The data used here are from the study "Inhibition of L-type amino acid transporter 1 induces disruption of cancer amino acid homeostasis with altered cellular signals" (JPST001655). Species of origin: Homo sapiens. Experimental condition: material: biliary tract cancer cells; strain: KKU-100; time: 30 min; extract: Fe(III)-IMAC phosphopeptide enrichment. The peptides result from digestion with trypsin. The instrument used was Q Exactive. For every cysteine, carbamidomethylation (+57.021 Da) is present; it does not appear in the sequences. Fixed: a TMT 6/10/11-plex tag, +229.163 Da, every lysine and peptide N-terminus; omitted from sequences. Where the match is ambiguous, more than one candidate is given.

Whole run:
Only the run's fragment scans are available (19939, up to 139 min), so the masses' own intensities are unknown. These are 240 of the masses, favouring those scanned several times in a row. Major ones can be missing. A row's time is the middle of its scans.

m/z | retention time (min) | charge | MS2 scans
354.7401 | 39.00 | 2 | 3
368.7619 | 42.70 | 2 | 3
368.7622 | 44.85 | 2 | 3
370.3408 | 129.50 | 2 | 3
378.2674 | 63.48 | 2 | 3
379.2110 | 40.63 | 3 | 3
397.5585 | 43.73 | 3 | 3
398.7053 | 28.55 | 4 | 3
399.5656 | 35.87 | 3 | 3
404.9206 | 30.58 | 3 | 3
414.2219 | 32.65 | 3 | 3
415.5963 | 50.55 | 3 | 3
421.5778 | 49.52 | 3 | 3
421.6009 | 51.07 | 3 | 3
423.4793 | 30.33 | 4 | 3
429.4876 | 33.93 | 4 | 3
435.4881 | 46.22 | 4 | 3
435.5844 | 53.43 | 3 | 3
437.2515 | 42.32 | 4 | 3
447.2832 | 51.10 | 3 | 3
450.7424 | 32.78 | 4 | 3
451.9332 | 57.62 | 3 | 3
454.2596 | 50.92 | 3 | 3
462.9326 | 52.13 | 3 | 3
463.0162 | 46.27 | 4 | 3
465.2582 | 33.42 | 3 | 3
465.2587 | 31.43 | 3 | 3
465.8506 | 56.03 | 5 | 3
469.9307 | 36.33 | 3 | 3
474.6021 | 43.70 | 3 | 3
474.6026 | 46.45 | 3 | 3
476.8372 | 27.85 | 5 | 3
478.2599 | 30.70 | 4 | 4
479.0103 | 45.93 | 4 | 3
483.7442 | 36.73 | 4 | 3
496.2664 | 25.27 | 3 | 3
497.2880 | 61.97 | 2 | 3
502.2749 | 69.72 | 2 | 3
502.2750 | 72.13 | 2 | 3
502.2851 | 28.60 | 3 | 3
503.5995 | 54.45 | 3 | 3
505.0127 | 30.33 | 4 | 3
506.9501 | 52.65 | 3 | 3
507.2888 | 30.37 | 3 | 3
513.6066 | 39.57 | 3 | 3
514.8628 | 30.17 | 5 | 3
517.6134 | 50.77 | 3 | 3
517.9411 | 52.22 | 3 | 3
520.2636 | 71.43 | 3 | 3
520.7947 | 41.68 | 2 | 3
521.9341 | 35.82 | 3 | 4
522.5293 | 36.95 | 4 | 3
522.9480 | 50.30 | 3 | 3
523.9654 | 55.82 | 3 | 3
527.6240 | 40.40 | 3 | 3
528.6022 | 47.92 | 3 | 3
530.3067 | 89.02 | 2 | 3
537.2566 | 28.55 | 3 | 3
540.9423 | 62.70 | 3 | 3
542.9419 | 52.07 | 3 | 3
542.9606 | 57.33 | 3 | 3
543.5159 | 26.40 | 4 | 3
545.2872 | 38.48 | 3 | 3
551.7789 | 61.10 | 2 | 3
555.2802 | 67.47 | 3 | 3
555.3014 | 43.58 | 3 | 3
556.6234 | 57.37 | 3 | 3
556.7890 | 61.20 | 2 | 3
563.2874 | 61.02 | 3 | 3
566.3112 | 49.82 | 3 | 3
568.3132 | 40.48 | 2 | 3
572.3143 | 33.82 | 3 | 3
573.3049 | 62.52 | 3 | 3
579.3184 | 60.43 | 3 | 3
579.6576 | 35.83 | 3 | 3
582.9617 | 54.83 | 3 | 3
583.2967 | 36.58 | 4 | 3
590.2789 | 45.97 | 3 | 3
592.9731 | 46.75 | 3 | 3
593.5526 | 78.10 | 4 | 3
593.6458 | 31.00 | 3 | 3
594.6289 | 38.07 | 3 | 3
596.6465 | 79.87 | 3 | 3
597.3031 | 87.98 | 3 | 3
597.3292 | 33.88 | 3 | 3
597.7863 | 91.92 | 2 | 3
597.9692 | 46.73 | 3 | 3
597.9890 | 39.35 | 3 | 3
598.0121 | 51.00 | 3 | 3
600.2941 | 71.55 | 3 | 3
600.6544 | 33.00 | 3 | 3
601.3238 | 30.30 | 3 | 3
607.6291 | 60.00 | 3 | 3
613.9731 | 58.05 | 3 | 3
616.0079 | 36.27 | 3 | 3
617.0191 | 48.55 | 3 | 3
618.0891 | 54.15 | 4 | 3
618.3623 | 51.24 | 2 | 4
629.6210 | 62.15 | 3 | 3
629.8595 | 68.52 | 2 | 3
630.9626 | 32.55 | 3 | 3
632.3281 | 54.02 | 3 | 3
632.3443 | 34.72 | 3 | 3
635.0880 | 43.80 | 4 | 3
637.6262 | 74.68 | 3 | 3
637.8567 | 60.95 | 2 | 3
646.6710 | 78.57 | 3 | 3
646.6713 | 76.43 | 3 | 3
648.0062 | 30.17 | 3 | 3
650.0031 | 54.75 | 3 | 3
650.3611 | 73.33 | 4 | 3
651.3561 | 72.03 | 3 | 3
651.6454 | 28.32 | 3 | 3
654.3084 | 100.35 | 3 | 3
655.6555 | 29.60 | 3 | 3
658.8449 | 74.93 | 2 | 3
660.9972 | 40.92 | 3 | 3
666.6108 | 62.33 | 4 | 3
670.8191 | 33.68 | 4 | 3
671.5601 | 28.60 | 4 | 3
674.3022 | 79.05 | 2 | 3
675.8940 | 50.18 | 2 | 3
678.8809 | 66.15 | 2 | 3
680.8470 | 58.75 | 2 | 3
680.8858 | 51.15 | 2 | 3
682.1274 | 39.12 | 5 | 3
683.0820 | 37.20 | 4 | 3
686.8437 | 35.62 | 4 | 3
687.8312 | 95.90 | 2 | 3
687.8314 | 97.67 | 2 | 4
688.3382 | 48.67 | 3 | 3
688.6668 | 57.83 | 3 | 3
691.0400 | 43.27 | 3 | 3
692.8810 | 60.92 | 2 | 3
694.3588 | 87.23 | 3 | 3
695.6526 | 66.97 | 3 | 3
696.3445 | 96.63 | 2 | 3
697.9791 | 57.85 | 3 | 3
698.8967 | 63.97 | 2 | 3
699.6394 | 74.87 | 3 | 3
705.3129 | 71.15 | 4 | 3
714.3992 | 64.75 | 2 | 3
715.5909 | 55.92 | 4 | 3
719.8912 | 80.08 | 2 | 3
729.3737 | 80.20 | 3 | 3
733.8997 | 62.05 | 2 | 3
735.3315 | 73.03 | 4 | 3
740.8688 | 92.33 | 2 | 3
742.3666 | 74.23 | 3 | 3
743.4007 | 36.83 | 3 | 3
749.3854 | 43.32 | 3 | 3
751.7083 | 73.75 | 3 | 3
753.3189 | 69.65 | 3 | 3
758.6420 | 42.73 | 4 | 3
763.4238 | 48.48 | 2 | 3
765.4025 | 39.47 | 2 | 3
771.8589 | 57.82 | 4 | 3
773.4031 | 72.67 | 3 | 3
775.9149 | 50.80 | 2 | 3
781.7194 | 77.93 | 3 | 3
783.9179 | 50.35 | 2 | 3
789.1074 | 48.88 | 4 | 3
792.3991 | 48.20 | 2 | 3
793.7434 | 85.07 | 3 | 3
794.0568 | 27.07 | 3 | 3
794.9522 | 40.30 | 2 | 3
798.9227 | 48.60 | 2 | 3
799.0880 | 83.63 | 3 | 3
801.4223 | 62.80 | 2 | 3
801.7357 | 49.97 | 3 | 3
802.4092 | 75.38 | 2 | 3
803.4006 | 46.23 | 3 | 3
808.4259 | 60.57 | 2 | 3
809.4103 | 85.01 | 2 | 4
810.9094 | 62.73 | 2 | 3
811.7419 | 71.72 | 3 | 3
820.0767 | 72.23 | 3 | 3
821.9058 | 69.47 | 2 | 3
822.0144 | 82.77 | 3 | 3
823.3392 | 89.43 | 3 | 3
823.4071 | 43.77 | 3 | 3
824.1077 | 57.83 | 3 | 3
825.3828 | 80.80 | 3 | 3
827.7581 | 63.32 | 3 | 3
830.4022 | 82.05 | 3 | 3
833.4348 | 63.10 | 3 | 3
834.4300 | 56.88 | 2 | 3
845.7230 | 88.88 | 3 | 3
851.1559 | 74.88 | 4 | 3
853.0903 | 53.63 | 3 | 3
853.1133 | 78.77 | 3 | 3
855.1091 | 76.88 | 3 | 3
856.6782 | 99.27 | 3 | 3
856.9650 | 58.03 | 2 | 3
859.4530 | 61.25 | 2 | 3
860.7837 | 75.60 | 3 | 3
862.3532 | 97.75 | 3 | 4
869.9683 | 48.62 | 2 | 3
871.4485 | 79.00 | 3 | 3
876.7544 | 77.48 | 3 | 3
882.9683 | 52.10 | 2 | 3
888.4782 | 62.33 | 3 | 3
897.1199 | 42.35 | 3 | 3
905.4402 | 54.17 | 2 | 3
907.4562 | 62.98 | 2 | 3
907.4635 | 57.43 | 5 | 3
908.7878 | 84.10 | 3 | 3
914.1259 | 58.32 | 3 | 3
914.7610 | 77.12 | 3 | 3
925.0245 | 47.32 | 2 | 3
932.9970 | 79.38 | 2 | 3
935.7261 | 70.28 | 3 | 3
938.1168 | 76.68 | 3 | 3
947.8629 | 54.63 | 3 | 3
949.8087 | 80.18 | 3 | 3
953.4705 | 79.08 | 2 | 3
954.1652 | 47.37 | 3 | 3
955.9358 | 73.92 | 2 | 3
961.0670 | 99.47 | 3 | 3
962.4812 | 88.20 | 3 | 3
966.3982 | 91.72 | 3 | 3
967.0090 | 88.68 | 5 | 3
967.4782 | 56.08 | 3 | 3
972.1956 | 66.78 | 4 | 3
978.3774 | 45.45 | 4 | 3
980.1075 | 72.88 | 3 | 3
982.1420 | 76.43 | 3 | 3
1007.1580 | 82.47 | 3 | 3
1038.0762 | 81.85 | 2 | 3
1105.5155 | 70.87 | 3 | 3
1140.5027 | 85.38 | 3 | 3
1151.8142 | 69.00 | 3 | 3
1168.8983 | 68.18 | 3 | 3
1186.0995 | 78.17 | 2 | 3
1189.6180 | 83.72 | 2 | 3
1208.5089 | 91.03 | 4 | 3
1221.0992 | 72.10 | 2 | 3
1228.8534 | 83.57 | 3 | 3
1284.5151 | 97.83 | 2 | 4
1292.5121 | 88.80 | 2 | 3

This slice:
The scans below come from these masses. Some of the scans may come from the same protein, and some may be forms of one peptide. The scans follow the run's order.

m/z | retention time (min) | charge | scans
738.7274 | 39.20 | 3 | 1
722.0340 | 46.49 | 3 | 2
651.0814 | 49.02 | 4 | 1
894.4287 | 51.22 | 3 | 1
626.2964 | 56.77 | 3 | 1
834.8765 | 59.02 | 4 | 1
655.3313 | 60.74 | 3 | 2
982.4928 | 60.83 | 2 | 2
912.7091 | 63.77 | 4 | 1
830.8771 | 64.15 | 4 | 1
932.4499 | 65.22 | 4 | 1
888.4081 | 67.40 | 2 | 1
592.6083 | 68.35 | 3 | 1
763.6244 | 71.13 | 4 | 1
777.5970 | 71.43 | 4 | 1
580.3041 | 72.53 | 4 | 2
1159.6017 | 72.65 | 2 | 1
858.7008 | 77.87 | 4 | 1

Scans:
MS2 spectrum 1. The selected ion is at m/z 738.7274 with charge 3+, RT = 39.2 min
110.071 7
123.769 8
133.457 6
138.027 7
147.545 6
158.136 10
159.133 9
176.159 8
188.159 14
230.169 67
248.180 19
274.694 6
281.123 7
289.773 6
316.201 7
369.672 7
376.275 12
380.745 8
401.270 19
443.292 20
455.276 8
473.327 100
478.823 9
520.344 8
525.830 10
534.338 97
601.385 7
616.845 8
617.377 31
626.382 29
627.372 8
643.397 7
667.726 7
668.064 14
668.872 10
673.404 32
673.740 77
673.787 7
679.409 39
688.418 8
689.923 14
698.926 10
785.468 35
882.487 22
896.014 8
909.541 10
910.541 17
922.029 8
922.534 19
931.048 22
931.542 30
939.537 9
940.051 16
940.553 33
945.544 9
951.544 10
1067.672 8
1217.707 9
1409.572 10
Annotated peaks:
m/z 376.275: y1 +K
m/z 473.327: y2 +P
m/z 601.385: y3 +Q
m/z 688.418: y4 +S
m/z 785.468: y5 +P
m/z 443.292: b2 +GR
m/z 627.372: b4 +PS
m/z 951.544: y7-H3PO4
m/z 1067.672: b6-H3PO4
m/z 534.338: b6-H3PO4(2+)
m/z 230.169: tag ion
Peptide call: GRPSKT(+79.97)PS(+79.97)PSQPK - very strong
Source protein: Sister chromatid cohesion protein PDS5 homolog B (PDS5B, Q9NTI5)

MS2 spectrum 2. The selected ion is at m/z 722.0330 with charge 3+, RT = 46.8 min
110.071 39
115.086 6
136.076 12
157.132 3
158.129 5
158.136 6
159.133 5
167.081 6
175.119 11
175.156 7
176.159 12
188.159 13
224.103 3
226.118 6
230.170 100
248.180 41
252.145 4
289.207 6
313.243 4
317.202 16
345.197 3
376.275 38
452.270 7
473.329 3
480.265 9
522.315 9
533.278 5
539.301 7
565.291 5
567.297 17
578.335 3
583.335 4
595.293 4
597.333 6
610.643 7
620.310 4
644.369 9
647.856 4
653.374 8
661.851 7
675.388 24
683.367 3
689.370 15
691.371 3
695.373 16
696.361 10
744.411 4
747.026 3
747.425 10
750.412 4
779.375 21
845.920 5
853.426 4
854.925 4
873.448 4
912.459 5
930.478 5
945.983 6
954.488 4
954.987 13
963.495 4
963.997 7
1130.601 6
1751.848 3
Annotated peaks:
m/z 376.275: y1 +K
m/z 578.335: y3 +SD
m/z 675.388: y4 +P
m/z 317.202: b1 +S
m/z 480.265: b2 +Y
m/z 567.297: b3 +S
m/z 779.375: b5 +PD
m/z 597.333: b7(2+) +GK
m/z 661.851: b8(2+) +E
m/z 744.411: y5-H3PO4
m/z 873.448: y6-H3PO4
m/z 644.369: y8-H3PO4(2+)
m/z 750.412: y10-H3PO4(2+)
m/z 696.361: b9-H3PO4(2+)
m/z 845.920: b12-H3PO4(2+)
m/z 289.207: a1
m/z 452.270: a2
m/z 539.301: a3
m/z 689.370: prec-H3PO4(3+)
m/z 136.076: immonium Y
m/z 230.170: tag ion
Peptide call: SYSPDGKES(+79.97)PSDK - very strong
Source protein: Matrin-3 (MATR3, P43243)

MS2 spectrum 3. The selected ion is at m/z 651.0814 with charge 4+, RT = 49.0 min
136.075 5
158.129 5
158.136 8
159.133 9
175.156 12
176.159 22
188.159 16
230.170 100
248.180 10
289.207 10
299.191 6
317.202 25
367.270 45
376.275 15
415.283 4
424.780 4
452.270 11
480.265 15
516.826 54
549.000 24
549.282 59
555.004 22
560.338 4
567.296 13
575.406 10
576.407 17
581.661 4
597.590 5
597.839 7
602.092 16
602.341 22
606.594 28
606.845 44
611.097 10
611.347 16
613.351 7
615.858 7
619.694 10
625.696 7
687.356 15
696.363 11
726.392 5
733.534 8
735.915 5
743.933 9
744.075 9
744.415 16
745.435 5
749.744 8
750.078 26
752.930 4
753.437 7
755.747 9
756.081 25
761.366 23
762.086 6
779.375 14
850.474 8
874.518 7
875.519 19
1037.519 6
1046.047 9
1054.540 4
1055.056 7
Relative to scan 2, this peptide measures about 437.22 Da heavier. Recurring here: scan 2's b1, b2 and y1.
Annotated peaks:
m/z 376.275: y1 +K
m/z 733.534: y2 +K
m/z 367.270: y2(2+)
m/z 424.780: y3(2+) +D
m/z 516.826: y5(2+) +PS
m/z 581.661: y9(3+)
m/z 317.202: b1 +S
m/z 480.265: b2 +Y
m/z 615.858: y7-H3PO4(2+)
m/z 549.282: b3-H3PO4
m/z 761.366: b5-H3PO4
m/z 289.207: a1
m/z 452.270: a2
m/z 136.075: immonium Y
m/z 230.170: tag ion
Peptide call: SYS(+79.97)PDGKES(+79.97)PSDKK - strong; or SYSPDGKES(+79.97)PS(+79.97)DKK - very weak
Source protein: Matrin-3 (MATR3, P43243)

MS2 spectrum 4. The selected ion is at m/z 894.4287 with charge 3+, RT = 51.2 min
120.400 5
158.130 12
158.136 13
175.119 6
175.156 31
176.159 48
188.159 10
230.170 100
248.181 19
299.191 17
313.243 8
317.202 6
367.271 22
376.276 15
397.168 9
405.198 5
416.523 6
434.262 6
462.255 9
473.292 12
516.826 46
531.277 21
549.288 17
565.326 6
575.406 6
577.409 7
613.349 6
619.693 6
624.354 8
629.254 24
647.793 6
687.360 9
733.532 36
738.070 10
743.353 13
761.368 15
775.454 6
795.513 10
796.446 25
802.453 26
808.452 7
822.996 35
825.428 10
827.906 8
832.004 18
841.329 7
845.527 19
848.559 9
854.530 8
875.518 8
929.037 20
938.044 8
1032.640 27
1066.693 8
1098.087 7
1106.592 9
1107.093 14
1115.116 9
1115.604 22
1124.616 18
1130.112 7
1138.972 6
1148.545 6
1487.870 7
Compared with scan 3, this peptide measures about 79.97 Da heavier. Shared peaks include that scan's y1, y2, y2(2+) and y5(2+). Moved by the same mass: that scan's b1 to 397.168.
Annotated peaks:
m/z 376.276: y1 +K
m/z 733.532: y2 +K
m/z 367.271: y2(2+)
m/z 848.559: y3 +D
m/z 1032.640: y5 +PS
m/z 516.826: y5(2+)
m/z 397.168: b1 +S(+79.97)
m/z 822.996: y9-H3PO4(2+)
m/z 929.037: y11-H3PO4(2+)
m/z 462.255: b2-H3PO4
m/z 629.254: b3-H3PO4
m/z 841.329: b5-H3PO4
m/z 230.170: tag ion
Peptide call: S(+79.97)YS(+79.97)PDGKES(+79.97)PSDKK - very strong
Source protein: Matrin-3 (MATR3, P43243)

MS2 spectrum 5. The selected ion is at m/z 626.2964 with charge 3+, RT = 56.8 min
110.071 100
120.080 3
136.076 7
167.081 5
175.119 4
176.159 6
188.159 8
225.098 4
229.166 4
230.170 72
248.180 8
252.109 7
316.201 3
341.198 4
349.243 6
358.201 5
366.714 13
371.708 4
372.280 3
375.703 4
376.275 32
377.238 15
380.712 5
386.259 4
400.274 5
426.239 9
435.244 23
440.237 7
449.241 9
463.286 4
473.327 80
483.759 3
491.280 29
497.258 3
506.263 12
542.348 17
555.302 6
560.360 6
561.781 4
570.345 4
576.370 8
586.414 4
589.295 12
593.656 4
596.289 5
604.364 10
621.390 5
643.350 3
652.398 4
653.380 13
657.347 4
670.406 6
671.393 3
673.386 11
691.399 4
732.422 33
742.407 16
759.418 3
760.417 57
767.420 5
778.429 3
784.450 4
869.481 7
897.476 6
Annotated peaks:
m/z 376.275: y1 +K
m/z 473.327: y2 +P
m/z 377.238: b1 +F
m/z 491.280: b2 +N
m/z 604.364: b3 +I
m/z 691.399: b4 +S
m/z 542.348: y3-H3PO4
m/z 670.406: y4-H3PO4
m/z 784.450: y5-H3PO4
m/z 673.386: b4-H2O
m/z 760.417: b5-H3PO4
m/z 897.476: b6-H3PO4
m/z 449.241: b6-H3PO4(2+)
m/z 506.263: b7-H3PO4(2+)
m/z 349.243: a1
m/z 463.286: a2
m/z 576.370: a3
m/z 252.109: int HN
m/z 110.071: immonium H
m/z 120.080: immonium F
m/z 230.170: tag ion
Peptide call: FNISS(+79.97)HNQS(+79.97)PK - weak; or FNIS(+79.97)SHNQS(+79.97)PK - weak
Source protein: Anaphase-promoting complex subunit 1 (ANAPC1, Q9H1A4)

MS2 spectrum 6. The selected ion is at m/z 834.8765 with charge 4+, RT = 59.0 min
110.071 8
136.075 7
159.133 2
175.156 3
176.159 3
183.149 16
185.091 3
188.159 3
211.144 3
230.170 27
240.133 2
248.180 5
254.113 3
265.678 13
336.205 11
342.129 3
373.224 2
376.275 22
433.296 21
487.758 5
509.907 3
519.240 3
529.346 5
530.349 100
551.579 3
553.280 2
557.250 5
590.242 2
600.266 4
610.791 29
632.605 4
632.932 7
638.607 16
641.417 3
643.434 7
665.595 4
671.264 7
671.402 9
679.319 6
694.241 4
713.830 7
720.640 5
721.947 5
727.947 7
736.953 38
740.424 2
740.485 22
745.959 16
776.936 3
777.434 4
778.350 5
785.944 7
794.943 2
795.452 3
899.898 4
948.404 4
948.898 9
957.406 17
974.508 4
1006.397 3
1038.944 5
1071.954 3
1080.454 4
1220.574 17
Annotated peaks:
m/z 376.275: y1 +K
m/z 433.296: y2 +G
m/z 530.349: y3 +P
m/z 265.678: y3(2+)
m/z 643.434: y4 +L
m/z 740.485: y5 +P
m/z 671.402: b4
m/z 336.205: b4(2+)
m/z 974.508: b7 +SSE
m/z 487.758: b7(2+)
m/z 553.280: b8(2+) +M
m/z 1220.574: b9 +D
m/z 610.791: b9(2+)
m/z 679.319: b10(2+) +H
m/z 1006.397: b15(2+)
m/z 671.264: b15(3+)
m/z 740.424: b5-H2O
m/z 713.830: b11-H3PO4(2+)
m/z 778.350: b12-H3PO4(2+)
m/z 899.898: b14-H3PO4(2+)
m/z 957.406: b15-H3PO4(2+)
m/z 1038.944: b16-H3PO4(2+)
m/z 183.149: int PL-CO
m/z 185.091: int SP
m/z 211.144: int PL
m/z 110.071: immonium H
m/z 136.075: immonium Y
m/z 230.170: tag ion
Peptide call: GRLDSSEMDHS(+79.97)ENEDYTM(+15.99)SSPLPGK - very strong
Source protein: Sister chromatid cohesion protein PDS5 homolog B (PDS5B, Q9NTI5)

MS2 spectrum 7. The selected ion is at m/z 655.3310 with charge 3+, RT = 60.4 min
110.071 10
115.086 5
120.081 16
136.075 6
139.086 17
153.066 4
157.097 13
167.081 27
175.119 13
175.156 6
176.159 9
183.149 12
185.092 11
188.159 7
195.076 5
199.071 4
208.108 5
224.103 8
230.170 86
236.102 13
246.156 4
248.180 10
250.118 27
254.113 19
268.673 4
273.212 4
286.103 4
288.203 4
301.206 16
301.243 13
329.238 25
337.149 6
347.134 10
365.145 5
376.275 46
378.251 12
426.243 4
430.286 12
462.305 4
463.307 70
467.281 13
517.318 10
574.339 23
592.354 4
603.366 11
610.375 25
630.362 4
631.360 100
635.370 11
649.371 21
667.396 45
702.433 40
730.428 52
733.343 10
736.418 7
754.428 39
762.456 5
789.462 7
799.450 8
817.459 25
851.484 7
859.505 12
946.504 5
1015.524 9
Annotated peaks:
m/z 376.275: y1 +K
m/z 463.307: y2 +S
m/z 610.375: y3 +F
m/z 667.396: y4 +G
m/z 754.428: y5 +S
m/z 851.484: y6 +P
m/z 426.243: y6(2+)
m/z 329.238: b1 +V
m/z 430.286: b2 +T
m/z 517.318: b3 +S
m/z 574.339: b4 +G
m/z 631.360: b5 +G
m/z 730.428: b6 +V
m/z 817.459: b7 +S
m/z 946.504: b8 +E
m/z 736.418: y5-H2O
m/z 799.450: b7-H2O
m/z 1015.524: b9-H3PO4
m/z 301.243: a1
m/z 603.366: a5
m/z 702.433: a6
m/z 789.462: a7
m/z 157.097: int GV
m/z 167.081: int PS-H2O
m/z 185.092: int PS
m/z 120.081: immonium F
m/z 230.170: tag ion
Peptide call: VTSGGVSES(+79.97)PSGFSK - very strong
Source protein: Serine/threonine-protein kinase Chk1 (CHEK1, O14757)

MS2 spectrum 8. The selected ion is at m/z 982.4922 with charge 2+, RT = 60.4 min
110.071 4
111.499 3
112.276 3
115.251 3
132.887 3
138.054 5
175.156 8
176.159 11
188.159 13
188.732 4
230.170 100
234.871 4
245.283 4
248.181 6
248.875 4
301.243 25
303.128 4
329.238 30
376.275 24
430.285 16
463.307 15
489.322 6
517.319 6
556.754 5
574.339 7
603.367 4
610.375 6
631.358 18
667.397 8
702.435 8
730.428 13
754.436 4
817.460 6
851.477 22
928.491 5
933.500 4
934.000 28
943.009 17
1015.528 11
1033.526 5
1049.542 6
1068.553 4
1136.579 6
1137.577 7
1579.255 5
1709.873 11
Same neutral mass as scan 7, in a different charge state and at about the same time. The peaks in common include scan 7's b5, b6, b7, y1, y2, y3, y4 and y6.
Annotated peaks:
m/z 376.275: y1 +K
m/z 463.307: y2 +S
m/z 610.375: y3 +F
m/z 667.397: y4 +G
m/z 851.477: y6 +PS
m/z 329.238: b1 +V
m/z 430.285: b2 +T
m/z 517.319: b3 +S
m/z 574.339: b4 +G
m/z 631.358: b5 +G
m/z 730.428: b6 +V
m/z 817.460: b7 +S
m/z 1049.542: y8-H3PO4
m/z 1136.579: y9-H3PO4
m/z 928.491: b8-H2O
m/z 1015.528: b9-H3PO4
m/z 301.243: a1
m/z 489.322: a3
m/z 603.367: a5
m/z 702.435: a6
m/z 933.500: prec-H3PO4(2+)
m/z 303.128: int TSGG
m/z 230.170: tag ion
m/z 1137.577: y9-H3PO4 iso1
Peptide call: VTSGGVSES(+79.97)PSGFSK - very strong
Source protein: Serine/threonine-protein kinase Chk1 (CHEK1, O14757)

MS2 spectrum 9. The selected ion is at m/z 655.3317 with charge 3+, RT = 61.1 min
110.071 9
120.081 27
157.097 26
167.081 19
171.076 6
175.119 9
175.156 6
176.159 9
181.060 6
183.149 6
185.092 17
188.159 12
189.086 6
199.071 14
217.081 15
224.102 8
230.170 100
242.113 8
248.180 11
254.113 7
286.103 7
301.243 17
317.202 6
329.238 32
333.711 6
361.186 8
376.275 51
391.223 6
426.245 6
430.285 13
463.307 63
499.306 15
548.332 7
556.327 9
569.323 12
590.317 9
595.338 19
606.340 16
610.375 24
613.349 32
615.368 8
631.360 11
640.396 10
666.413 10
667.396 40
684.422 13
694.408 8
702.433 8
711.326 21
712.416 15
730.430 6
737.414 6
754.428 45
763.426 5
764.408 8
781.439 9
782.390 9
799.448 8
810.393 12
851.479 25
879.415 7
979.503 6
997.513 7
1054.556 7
The same precursor as scan 7. A modification may sit on another residue here, which would move the fragments between the two sites. Recurring here: that scan's b2, y1, y2, y3, y4, y5, y6 and y6(2+).
Annotated peaks:
m/z 376.275: y1 +K
m/z 463.307: y2 +S
m/z 610.375: y3 +F
m/z 667.396: y4 +G
m/z 754.428: y5 +S
m/z 851.479: y6 +P
m/z 426.245: y6(2+)
m/z 329.238: b1 +V
m/z 430.285: b2 +T
m/z 711.326: b5 +S(+79.97)GG
m/z 810.393: b6 +V
m/z 499.306: b3-H3PO4
m/z 556.327: b4-H3PO4
m/z 613.349: b5-H3PO4
m/z 712.416: b6-H3PO4
m/z 799.448: b7-H3PO4
m/z 879.415: b7-H2O
m/z 301.243: a1
m/z 157.097: int GV
m/z 167.081: int SP-H2O
m/z 185.092: int SP
m/z 189.086: int SE-CO
m/z 199.071: int SE-H2O
m/z 217.081: int SE
m/z 224.102: int PSG-H2O
m/z 242.113: int PSG
m/z 120.081: immonium F
m/z 230.170: tag ion
Peptide call: VTS(+79.97)GGVSESPSGFSK - very strong
Source protein: Serine/threonine-protein kinase Chk1 (CHEK1, O14757)

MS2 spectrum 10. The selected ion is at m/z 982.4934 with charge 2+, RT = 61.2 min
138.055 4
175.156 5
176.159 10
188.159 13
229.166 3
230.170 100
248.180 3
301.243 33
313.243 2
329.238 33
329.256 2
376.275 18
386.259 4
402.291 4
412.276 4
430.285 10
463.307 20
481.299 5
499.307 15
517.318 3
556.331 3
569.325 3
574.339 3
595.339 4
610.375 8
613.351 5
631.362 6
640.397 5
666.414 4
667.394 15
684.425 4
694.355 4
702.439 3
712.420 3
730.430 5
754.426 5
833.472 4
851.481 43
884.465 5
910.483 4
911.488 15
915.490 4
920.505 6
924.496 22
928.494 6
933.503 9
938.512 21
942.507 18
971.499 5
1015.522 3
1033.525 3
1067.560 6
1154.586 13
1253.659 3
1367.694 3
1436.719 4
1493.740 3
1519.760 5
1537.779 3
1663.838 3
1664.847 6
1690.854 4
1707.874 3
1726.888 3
Same neutral mass as scan 9, at another charge and at about the same time. The peaks in common include scan 9's b1, b2, y1, y2, y3, y4, y5 and y6.
Annotated peaks:
m/z 376.275: y1 +K
m/z 463.307: y2 +S
m/z 610.375: y3 +F
m/z 667.394: y4 +G
m/z 754.426: y5 +S
m/z 851.481: y6 +P
m/z 938.512: y7 +S
m/z 1067.560: y8 +E
m/z 1154.586: y9 +S
m/z 1253.659: y10 +V
m/z 1367.694: y12 +GG
m/z 329.238: b1 +V
m/z 430.285: b2 +T
m/z 833.472: y6-H2O
m/z 920.505: y7-H2O
m/z 1436.719: y13-H3PO4
m/z 1537.779: y14-H3PO4
m/z 412.276: b2-H2O
m/z 499.307: b3-H3PO4
m/z 556.331: b4-H3PO4
m/z 613.351: b5-H3PO4
m/z 712.420: b6-H3PO4
m/z 928.494: b8-H3PO4
m/z 1015.522: b9-H3PO4
m/z 301.243: a1
m/z 402.291: a2
m/z 933.503: prec-H3PO4(2+)
m/z 230.170: tag ion
Peptide call: VTS(+79.97)GGVSESPSGFSK - weak; or VTSGGVS(+79.97)ESPSGFSK - weak
Source protein: Serine/threonine-protein kinase Chk1 (CHEK1, O14757)

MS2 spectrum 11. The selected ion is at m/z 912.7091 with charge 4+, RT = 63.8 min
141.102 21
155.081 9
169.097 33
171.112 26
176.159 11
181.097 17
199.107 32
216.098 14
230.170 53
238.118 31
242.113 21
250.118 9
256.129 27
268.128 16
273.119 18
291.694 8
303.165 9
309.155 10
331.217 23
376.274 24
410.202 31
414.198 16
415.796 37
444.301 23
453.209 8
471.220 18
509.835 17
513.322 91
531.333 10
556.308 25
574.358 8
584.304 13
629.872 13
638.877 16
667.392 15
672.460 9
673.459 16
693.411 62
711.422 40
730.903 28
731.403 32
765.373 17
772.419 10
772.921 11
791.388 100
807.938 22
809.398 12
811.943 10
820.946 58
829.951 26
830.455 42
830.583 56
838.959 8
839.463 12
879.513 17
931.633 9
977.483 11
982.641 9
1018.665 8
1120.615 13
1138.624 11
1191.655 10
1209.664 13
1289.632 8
Annotated peaks:
m/z 376.274: y1 +K
m/z 830.583: y3 +PK
m/z 415.796: y3(2+)
m/z 931.633: y4 +T
m/z 1018.665: y5 +S
m/z 509.835: y5(2+)
m/z 574.358: y6(2+) +E
m/z 638.877: y7(2+) +E
m/z 331.217: b1 +T
m/z 444.301: b2 +L
m/z 809.398: b5 +S(+79.97)PT
m/z 977.483: b7 +PA
m/z 629.872: y7-H2O(2+)
m/z 730.903: y9-H3PO4(2+)
m/z 829.951: y11-H3PO4(2+)
m/z 513.322: b3-H3PO4
m/z 711.422: b5-H3PO4
m/z 791.388: b5-H2O
m/z 879.513: b7-H3PO4
m/z 1138.624: b10-H3PO4
m/z 1209.664: b11-H3PO4
m/z 1289.632: b11-H2O
m/z 141.102: int PA-CO
m/z 169.097: int PA
m/z 171.112: int GI
m/z 181.097: int PT-H2O
m/z 199.107: int PT
m/z 216.098: int SQ
m/z 238.118: int PAS-H2O
m/z 256.129: int PAS
m/z 273.119: int SQG
m/z 414.198: int PTSQ
m/z 471.220: int PTSQG
m/z 584.304: int PTSQGI
m/z 230.170: tag ion
m/z 731.403: y9-H3PO4(2+) iso1
m/z 830.455: y11-H3PO4(2+) iso1
Peptide call: TLS(+79.97)PTPASATAPTSQGIPTS(+79.97)DEESTPKK picked at isotope +1 - weak; or TLSPT(+79.97)PASATAPTSQGIPTS(+79.97)DEESTPKK picked at isotope +1 - very weak; or TLS(+79.97)PTPASATAPTS(+79.97)QGIPTSDEESTPKK picked at isotope +1 - very weak; or TLS(+79.97)PTPASATAPT(+79.97)SQGIPTSDEESTPKK picked at isotope +1 - very weak
Source protein: Inner centromere protein (INCENP, Q9NQS7)

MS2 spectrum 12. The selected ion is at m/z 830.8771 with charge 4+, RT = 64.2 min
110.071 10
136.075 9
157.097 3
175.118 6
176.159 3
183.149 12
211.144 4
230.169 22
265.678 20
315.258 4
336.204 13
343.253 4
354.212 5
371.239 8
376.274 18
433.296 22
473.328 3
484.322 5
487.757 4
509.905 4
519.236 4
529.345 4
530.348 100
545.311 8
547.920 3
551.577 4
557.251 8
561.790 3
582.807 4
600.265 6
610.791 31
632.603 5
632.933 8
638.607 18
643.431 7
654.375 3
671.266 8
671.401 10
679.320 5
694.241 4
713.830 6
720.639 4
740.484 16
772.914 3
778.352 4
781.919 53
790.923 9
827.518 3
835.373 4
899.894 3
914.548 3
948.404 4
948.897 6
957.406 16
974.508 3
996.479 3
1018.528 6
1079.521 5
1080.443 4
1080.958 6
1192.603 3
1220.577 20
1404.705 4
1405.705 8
Against scan 6, the neutral mass is about 16.00 Da lighter. Recurring here: scan 6's b10(2+), b15(3+), y1, y2, y3, y3(2+), y4 and y5.
Annotated peaks:
m/z 376.274: y1 +K
m/z 433.296: y2 +G
m/z 530.348: y3 +P
m/z 265.678: y3(2+)
m/z 643.431: y4 +L
m/z 740.484: y5 +P
m/z 827.518: y6 +S
m/z 914.548: y7 +S
m/z 671.401: b4
m/z 336.204: b4(2+)
m/z 974.508: b7 +SSE
m/z 487.757: b7(2+)
m/z 1220.577: b9 +MD
m/z 610.791: b9(2+)
m/z 679.320: b10(2+) +H
m/z 671.266: b15(3+)
m/z 654.375: b4-NH3
m/z 713.830: b11-H3PO4(2+)
m/z 778.352: b12-H3PO4(2+)
m/z 835.373: b13-H3PO4(2+)
m/z 899.894: b14-H3PO4(2+)
m/z 957.406: b15-H3PO4(2+)
m/z 183.149: int PL-CO
m/z 211.144: int PL
m/z 110.071: immonium H
m/z 136.075: immonium Y
m/z 230.169: tag ion
Peptide call: GRLDSSEMDHS(+79.97)ENEDYTMSSPLPGK - very strong
Source protein: Sister chromatid cohesion protein PDS5 homolog B (PDS5B, Q9NTI5)

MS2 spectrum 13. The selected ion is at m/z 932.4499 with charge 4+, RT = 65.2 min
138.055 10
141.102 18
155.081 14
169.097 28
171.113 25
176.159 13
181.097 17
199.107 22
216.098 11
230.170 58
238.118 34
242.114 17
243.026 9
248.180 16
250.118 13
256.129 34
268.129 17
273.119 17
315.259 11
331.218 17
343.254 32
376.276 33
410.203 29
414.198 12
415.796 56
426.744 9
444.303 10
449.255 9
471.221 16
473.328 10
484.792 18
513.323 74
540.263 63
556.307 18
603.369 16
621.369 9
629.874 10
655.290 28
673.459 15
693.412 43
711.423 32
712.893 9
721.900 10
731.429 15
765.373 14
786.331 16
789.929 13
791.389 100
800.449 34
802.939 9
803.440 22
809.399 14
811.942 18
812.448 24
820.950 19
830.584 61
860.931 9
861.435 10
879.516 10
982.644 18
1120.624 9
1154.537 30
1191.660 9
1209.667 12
Annotated peaks:
m/z 376.276: y1 +K
m/z 830.584: y3 +PK
m/z 415.796: y3(2+)
m/z 331.218: b1 +T
m/z 444.303: b2 +L
m/z 809.399: b5 +S(+79.97)PT
m/z 629.874: y7-H2O(2+)
m/z 513.323: b3-H3PO4
m/z 711.423: b5-H3PO4
m/z 791.389: b5-H2O
m/z 879.516: b7-H3PO4
m/z 1209.667: b11-H3PO4
m/z 238.118: int PAS-H2O
m/z 256.129: int PAS
m/z 273.119: int SQG
m/z 414.198: int PTSQ
m/z 471.221: int PTSQG
m/z 230.170: tag ion
Peptide call: TLS(+79.97)PTPASATAPTSQGIPT(+79.97)S(+79.97)DEESTPKK - moderate
Source protein: Inner centromere protein (INCENP, Q9NQS7), if the peptide is right

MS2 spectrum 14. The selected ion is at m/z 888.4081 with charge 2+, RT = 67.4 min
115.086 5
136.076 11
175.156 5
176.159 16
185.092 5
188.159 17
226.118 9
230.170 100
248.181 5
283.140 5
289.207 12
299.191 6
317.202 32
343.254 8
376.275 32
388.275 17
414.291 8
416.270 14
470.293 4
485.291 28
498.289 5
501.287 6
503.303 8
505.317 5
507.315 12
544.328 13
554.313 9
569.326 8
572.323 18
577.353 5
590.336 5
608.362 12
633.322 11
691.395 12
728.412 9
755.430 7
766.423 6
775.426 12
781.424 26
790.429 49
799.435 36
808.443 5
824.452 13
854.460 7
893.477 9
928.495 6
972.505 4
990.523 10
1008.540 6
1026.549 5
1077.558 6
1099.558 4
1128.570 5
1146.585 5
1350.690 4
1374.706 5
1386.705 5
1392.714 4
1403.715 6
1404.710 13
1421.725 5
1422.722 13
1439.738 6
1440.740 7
Annotated peaks:
m/z 376.275: y1 +K
m/z 507.315: y2 +M
m/z 608.362: y3 +T
m/z 755.430: y4 +F
m/z 317.202: b1 +S
m/z 416.270: b2 +V
m/z 503.303: b3 +S
m/z 824.452: y5-H3PO4
m/z 1008.540: y7-H3PO4
m/z 485.291: b3-H2O
m/z 572.323: b4-H3PO4
m/z 289.207: a1
m/z 388.275: a2
m/z 230.170: tag ion
Peptide call: SVSS(+79.97)PSS(+79.97)FTMK - moderate; or SVSSPS(+79.97)S(+79.97)FTMK - very weak; or SVSS(+79.97)PS(+79.97)SFTMK - very weak
Source protein: Receptor-type tyrosine-protein phosphatase mu (PTPRM, P28827)

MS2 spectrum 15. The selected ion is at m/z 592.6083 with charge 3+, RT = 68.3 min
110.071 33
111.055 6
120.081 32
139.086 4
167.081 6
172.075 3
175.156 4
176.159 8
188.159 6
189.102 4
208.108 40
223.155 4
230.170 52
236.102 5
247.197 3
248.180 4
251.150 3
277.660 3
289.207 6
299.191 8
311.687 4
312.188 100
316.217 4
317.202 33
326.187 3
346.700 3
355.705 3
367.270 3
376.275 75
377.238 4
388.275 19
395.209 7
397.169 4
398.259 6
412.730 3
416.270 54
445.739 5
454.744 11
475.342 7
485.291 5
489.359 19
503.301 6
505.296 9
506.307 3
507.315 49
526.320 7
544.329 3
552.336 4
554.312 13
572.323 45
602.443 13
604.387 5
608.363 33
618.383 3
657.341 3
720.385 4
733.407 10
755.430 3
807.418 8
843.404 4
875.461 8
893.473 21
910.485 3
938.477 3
Annotated peaks:
m/z 376.275: y1 +K
m/z 507.315: y2 +M
m/z 608.363: y3 +T
m/z 755.430: y4 +F
m/z 317.202: b1 +S
m/z 416.270: b2 +V
m/z 503.301: b3 +S
m/z 412.730: y5-H3PO4(2+)
m/z 398.259: b2-H2O
m/z 485.291: b3-H2O
m/z 572.323: b4-H3PO4
m/z 289.207: a1
m/z 388.275: a2
m/z 120.081: immonium F
m/z 230.170: tag ion
Peptide call: SVSS(+79.97)PSS(+79.97)FTMK - moderate; or SVSS(+79.97)PS(+79.97)SFTMK - very weak
Source protein: Receptor-type tyrosine-protein phosphatase mu (PTPRM, P28827)

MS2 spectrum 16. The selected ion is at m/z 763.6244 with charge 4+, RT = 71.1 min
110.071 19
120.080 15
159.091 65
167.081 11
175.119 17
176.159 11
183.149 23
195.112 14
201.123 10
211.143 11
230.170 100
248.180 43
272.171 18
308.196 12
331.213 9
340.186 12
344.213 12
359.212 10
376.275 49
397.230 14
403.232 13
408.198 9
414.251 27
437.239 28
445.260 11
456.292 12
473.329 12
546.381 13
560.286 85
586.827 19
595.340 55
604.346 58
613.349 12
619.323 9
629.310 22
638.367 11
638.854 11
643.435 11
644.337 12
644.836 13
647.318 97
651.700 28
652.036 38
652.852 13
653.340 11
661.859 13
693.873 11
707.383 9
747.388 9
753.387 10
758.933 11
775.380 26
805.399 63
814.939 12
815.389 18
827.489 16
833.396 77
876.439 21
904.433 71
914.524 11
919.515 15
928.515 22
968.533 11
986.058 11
Annotated peaks:
m/z 376.275: y1 +K
m/z 331.213: y3(2+) +RE
m/z 344.213: b1 +N
m/z 445.260: b2 +T
m/z 560.286: b3 +D
m/z 647.318: b4 +S
m/z 833.396: b5 +W
m/z 904.433: b6 +A
m/z 827.489: y5-H3PO4
m/z 414.251: y5-H3PO4(2+)
m/z 629.310: b4-H2O
m/z 815.389: b5-H2O
m/z 619.323: a4
m/z 805.399: a5
m/z 876.439: a6
m/z 308.196: int PPL
m/z 340.186: int PLE
m/z 437.239: int PPLE
m/z 110.071: immonium H
m/z 159.091: immonium W
m/z 230.170: tag ion
Peptide call: NTDSWAPPLEIVNHRS(+79.97)PS(+79.97)REK - very strong
Source protein: Ribonuclease 3 (DROSHA, Q9NRR4)

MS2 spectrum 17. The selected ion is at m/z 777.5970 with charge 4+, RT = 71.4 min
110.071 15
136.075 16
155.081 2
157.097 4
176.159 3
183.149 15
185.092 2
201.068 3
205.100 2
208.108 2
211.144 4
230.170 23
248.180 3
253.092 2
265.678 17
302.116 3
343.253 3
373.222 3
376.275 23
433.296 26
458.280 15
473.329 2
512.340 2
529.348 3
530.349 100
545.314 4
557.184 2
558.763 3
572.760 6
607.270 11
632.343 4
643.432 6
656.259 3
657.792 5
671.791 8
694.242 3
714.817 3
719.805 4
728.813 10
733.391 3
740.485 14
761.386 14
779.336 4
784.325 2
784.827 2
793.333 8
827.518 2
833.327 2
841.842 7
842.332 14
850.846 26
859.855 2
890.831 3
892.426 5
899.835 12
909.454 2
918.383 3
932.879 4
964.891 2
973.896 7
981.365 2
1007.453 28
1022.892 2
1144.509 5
Against scan 12, this peptide measures about 213.12 Da lighter. Recurring here: that scan's y1, y2, y3, y3(2+), y4, y5 and y6. Shifted by that mass, divided by the ion's charge: scan 12's b4 to 458.280 (b2 here), b7 to 761.386 (b5 here), b9 to 1007.453 (b7 here), b10(2+) to 572.760 (b8(2+) here).
Annotated peaks:
m/z 376.275: y1 +K
m/z 433.296: y2 +G
m/z 530.349: y3 +P
m/z 265.678: y3(2+)
m/z 643.432: y4 +L
m/z 740.485: y5 +P
m/z 827.518: y6 +S
m/z 343.253: b1 +L
m/z 458.280: b2 +D
m/z 545.314: b3 +S
m/z 632.343: b4 +S
m/z 761.386: b5 +E
m/z 892.426: b6 +M
m/z 1007.453: b7 +D
m/z 1144.509: b8 +H
m/z 572.760: b8(2+)
m/z 656.259: b9(2+) +S(+79.97)
m/z 899.835: b13(2+)
m/z 981.365: b14(2+) +Y
m/z 512.340: y3-H2O
m/z 607.270: b9-H3PO4(2+)
m/z 671.791: b10-H3PO4(2+)
m/z 728.813: b11-H3PO4(2+)
m/z 793.333: b12-H3PO4(2+)
m/z 850.846: b13-H3PO4(2+)
m/z 890.831: b13-H2O(2+)
m/z 1022.892: b15-H2O(2+)
m/z 733.391: a5
m/z 155.081: int PG
m/z 157.097: int SP-CO
m/z 183.149: int PL-CO
m/z 185.092: int SP
m/z 211.144: int PL
m/z 253.092: int DH
m/z 110.071: immonium H
m/z 136.075: immonium Y
m/z 230.170: tag ion
Peptide call: LDSSEMDHS(+79.97)ENEDYTMSSPLPGK - very strong
Source protein: Sister chromatid cohesion protein PDS5 homolog B (PDS5B, Q9NTI5)

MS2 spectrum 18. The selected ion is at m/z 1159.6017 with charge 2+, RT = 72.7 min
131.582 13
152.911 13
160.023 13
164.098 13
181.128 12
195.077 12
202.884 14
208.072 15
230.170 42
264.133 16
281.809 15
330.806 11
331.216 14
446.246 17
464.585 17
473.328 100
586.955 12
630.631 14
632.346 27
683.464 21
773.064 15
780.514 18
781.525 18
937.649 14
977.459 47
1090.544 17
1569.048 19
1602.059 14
Annotated peaks:
m/z 473.328: y2 +PK
m/z 683.464: y4 +PL
m/z 780.514: y5 +P
m/z 446.246: b2 +ES
m/z 632.346: b4 +VS
m/z 977.459: b7 +TED
m/z 1090.544: b8 +L
m/z 331.216: a1
m/z 230.170: tag ion
Peptide call: ESVSTEDLSPPS(+79.97)PPLPK - weak; or ESVSTEDLS(+79.97)PPSPPLPK - weak
Source protein: RE1-silencing transcription factor (REST, Q13127)

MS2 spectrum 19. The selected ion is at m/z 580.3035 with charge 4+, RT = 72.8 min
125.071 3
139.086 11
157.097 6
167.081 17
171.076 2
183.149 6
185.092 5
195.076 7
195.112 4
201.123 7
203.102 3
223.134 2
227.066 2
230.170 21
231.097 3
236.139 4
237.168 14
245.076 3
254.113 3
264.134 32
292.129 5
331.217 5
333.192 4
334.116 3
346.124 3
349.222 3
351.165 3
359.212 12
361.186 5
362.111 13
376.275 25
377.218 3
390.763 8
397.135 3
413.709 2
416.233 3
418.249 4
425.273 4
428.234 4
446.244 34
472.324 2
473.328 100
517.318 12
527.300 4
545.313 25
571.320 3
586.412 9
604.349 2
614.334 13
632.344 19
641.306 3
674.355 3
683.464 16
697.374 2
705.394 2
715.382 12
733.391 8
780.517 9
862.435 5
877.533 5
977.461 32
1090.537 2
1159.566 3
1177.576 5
Annotated peaks:
m/z 376.275: y1 +K
m/z 473.328: y2 +P
m/z 237.168: y2(2+)
m/z 586.412: y3 +L
m/z 683.464: y4 +P
m/z 780.517: y5 +P
m/z 390.763: y5(2+)
m/z 571.320: y8(2+) +PPS(+79.97)
m/z 359.212: b1 +E
m/z 446.244: b2 +S
m/z 545.313: b3 +V
m/z 632.344: b4 +S
m/z 733.391: b5 +T
m/z 862.435: b6 +E
m/z 977.461: b7 +D
m/z 1090.537: b8 +L
m/z 1177.576: b9 +S
m/z 425.273: y6-H3PO4(2+)
m/z 428.234: b2-H2O
m/z 527.300: b3-H2O
m/z 614.334: b4-H2O
m/z 715.382: b5-H2O
m/z 1159.566: b9-H2O
m/z 331.217: a1
m/z 418.249: a2
m/z 517.318: a3
m/z 604.349: a4
m/z 705.394: a5
m/z 157.097: int SP-CO
m/z 167.081: int SP-H2O
m/z 185.092: int SP
m/z 195.112: int PP
m/z 201.123: int LS
m/z 203.102: int TE-CO
m/z 227.066: int ED-H2O
m/z 231.097: int TE
m/z 245.076: int ED
m/z 346.124: int TED
m/z 362.111: int PPS(+79.97)
m/z 230.170: tag ion
Peptide call: ESVSTEDLSPPS(+79.97)PPLPK - very strong
Source protein: RE1-silencing transcription factor (REST, Q13127)

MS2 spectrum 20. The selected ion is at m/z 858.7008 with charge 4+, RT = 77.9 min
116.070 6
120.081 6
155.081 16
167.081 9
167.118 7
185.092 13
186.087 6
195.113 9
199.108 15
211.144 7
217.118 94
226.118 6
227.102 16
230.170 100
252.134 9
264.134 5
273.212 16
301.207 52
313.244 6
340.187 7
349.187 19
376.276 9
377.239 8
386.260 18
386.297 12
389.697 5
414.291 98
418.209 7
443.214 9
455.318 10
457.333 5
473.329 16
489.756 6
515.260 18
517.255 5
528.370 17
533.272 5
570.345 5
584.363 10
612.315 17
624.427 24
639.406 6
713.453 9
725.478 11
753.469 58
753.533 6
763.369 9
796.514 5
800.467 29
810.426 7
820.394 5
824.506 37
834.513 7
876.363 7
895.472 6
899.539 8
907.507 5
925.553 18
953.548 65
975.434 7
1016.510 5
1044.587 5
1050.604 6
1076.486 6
Annotated peaks:
m/z 217.118: y2 +PT
m/z 443.214: y4 +PE
m/z 800.467: y5 +K
m/z 899.539: y6 +V
m/z 301.207: b1 +A
m/z 414.291: b2 +L
m/z 624.427: b4 +PL
m/z 753.469: b5 +E
m/z 824.506: b6 +A
m/z 953.548: b7 +E
m/z 1050.604: b8 +P
m/z 199.108: y2-H2O
m/z 273.212: a1
m/z 386.297: a2
m/z 725.478: a5
m/z 796.514: a6
m/z 925.553: a7
m/z 155.081: int PG
m/z 167.081: int PS-H2O
m/z 167.118: int PP-CO
m/z 185.092: int PS
m/z 186.087: int GQ
m/z 195.113: int PP
m/z 211.144: int LP
m/z 227.102: int EP
m/z 252.134: int PPG
m/z 340.187: int PLE
m/z 349.187: int PPPG
m/z 455.318: int KP
m/z 457.333: int VK
m/z 528.370: int AVK
m/z 584.363: int KPE
m/z 230.170: tag ion
Peptide call: ALPLEAEPPPGPPS(+79.97)PSVTTEGQAVKPEPT - weak; or ALPLEAEPPPGPPSPS(+79.97)VTTEGQAVKPEPT - very weak; or ALPLEAEPPPGPPSPSVT(+79.97)TEGQAVKPEPT - very weak; or ALPLEAEPPPGPPSPSVTT(+79.97)EGQAVKPEPT - very weak
Source protein: Zinc finger protein 276 (ZNF276, Q8N554)

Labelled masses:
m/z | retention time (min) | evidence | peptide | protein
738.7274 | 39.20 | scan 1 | GRPSKT(+79.97)PS(+79.97)PSQPK | PDS5B
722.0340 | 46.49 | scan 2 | SYSPDGKES(+79.97)PSDK | MATR3
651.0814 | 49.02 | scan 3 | SYS(+79.97)PDGKES(+79.97)PSDKK (site uncertain) | MATR3
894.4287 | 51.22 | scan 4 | S(+79.97)YS(+79.97)PDGKES(+79.97)PSDKK | MATR3
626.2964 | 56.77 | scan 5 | FNISS(+79.97)HNQS(+79.97)PK (site uncertain) | ANAPC1
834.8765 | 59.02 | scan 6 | GRLDSSEMDHS(+79.97)ENEDYTM(+15.99)SSPLPGK | PDS5B
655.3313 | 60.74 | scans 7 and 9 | VTSGGVSES(+79.97)PSGFSK | CHEK1
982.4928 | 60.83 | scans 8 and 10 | VTSGGVSES(+79.97)PSGFSK | CHEK1
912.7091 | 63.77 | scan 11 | TLS(+79.97)PTPASATAPTSQGIPTS(+79.97)DEESTPKK picked at isotope +1 (site uncertain) | INCENP
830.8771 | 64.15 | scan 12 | GRLDSSEMDHS(+79.97)ENEDYTMSSPLPGK | PDS5B
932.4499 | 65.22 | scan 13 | TLS(+79.97)PTPASATAPTSQGIPT(+79.97)S(+79.97)DEESTPKK (uncertain) | INCENP, if the peptide is right
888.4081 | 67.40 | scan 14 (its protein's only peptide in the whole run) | SVSS(+79.97)PSS(+79.97)FTMK (site uncertain) | PTPRM (rests on one peptide)
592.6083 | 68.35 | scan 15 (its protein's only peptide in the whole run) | SVSS(+79.97)PSS(+79.97)FTMK (site uncertain) | PTPRM (rests on one peptide)
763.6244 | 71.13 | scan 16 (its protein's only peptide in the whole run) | NTDSWAPPLEIVNHRS(+79.97)PS(+79.97)REK | DROSHA (rests on one peptide)
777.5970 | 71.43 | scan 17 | LDSSEMDHS(+79.97)ENEDYTMSSPLPGK | PDS5B
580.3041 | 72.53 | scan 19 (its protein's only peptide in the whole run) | ESVSTEDLSPPS(+79.97)PPLPK | REST (rests on one peptide)
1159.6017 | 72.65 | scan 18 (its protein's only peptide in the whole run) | ESVSTEDLSPPS(+79.97)PPLPK (site uncertain) | REST (rests on one peptide)
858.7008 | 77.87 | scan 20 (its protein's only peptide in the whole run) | ALPLEAEPPPGPPS(+79.97)PSVTTEGQAVKPEPT (site uncertain) | ZNF276 (rests on one peptide)

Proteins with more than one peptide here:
- Scans 1, 6, 12 and 17: 3 peptides of Sister chromatid cohesion protein PDS5 homolog B (PDS5B, Q9NTI5). These scans cover residues 1172-1196 and 1376-1388 of its 1447 residues.
- Scans 2, 3 and 4: 2 peptides of Matrin-3 (MATR3, P43243). These scans cover residues 596-609 of its 847 residues.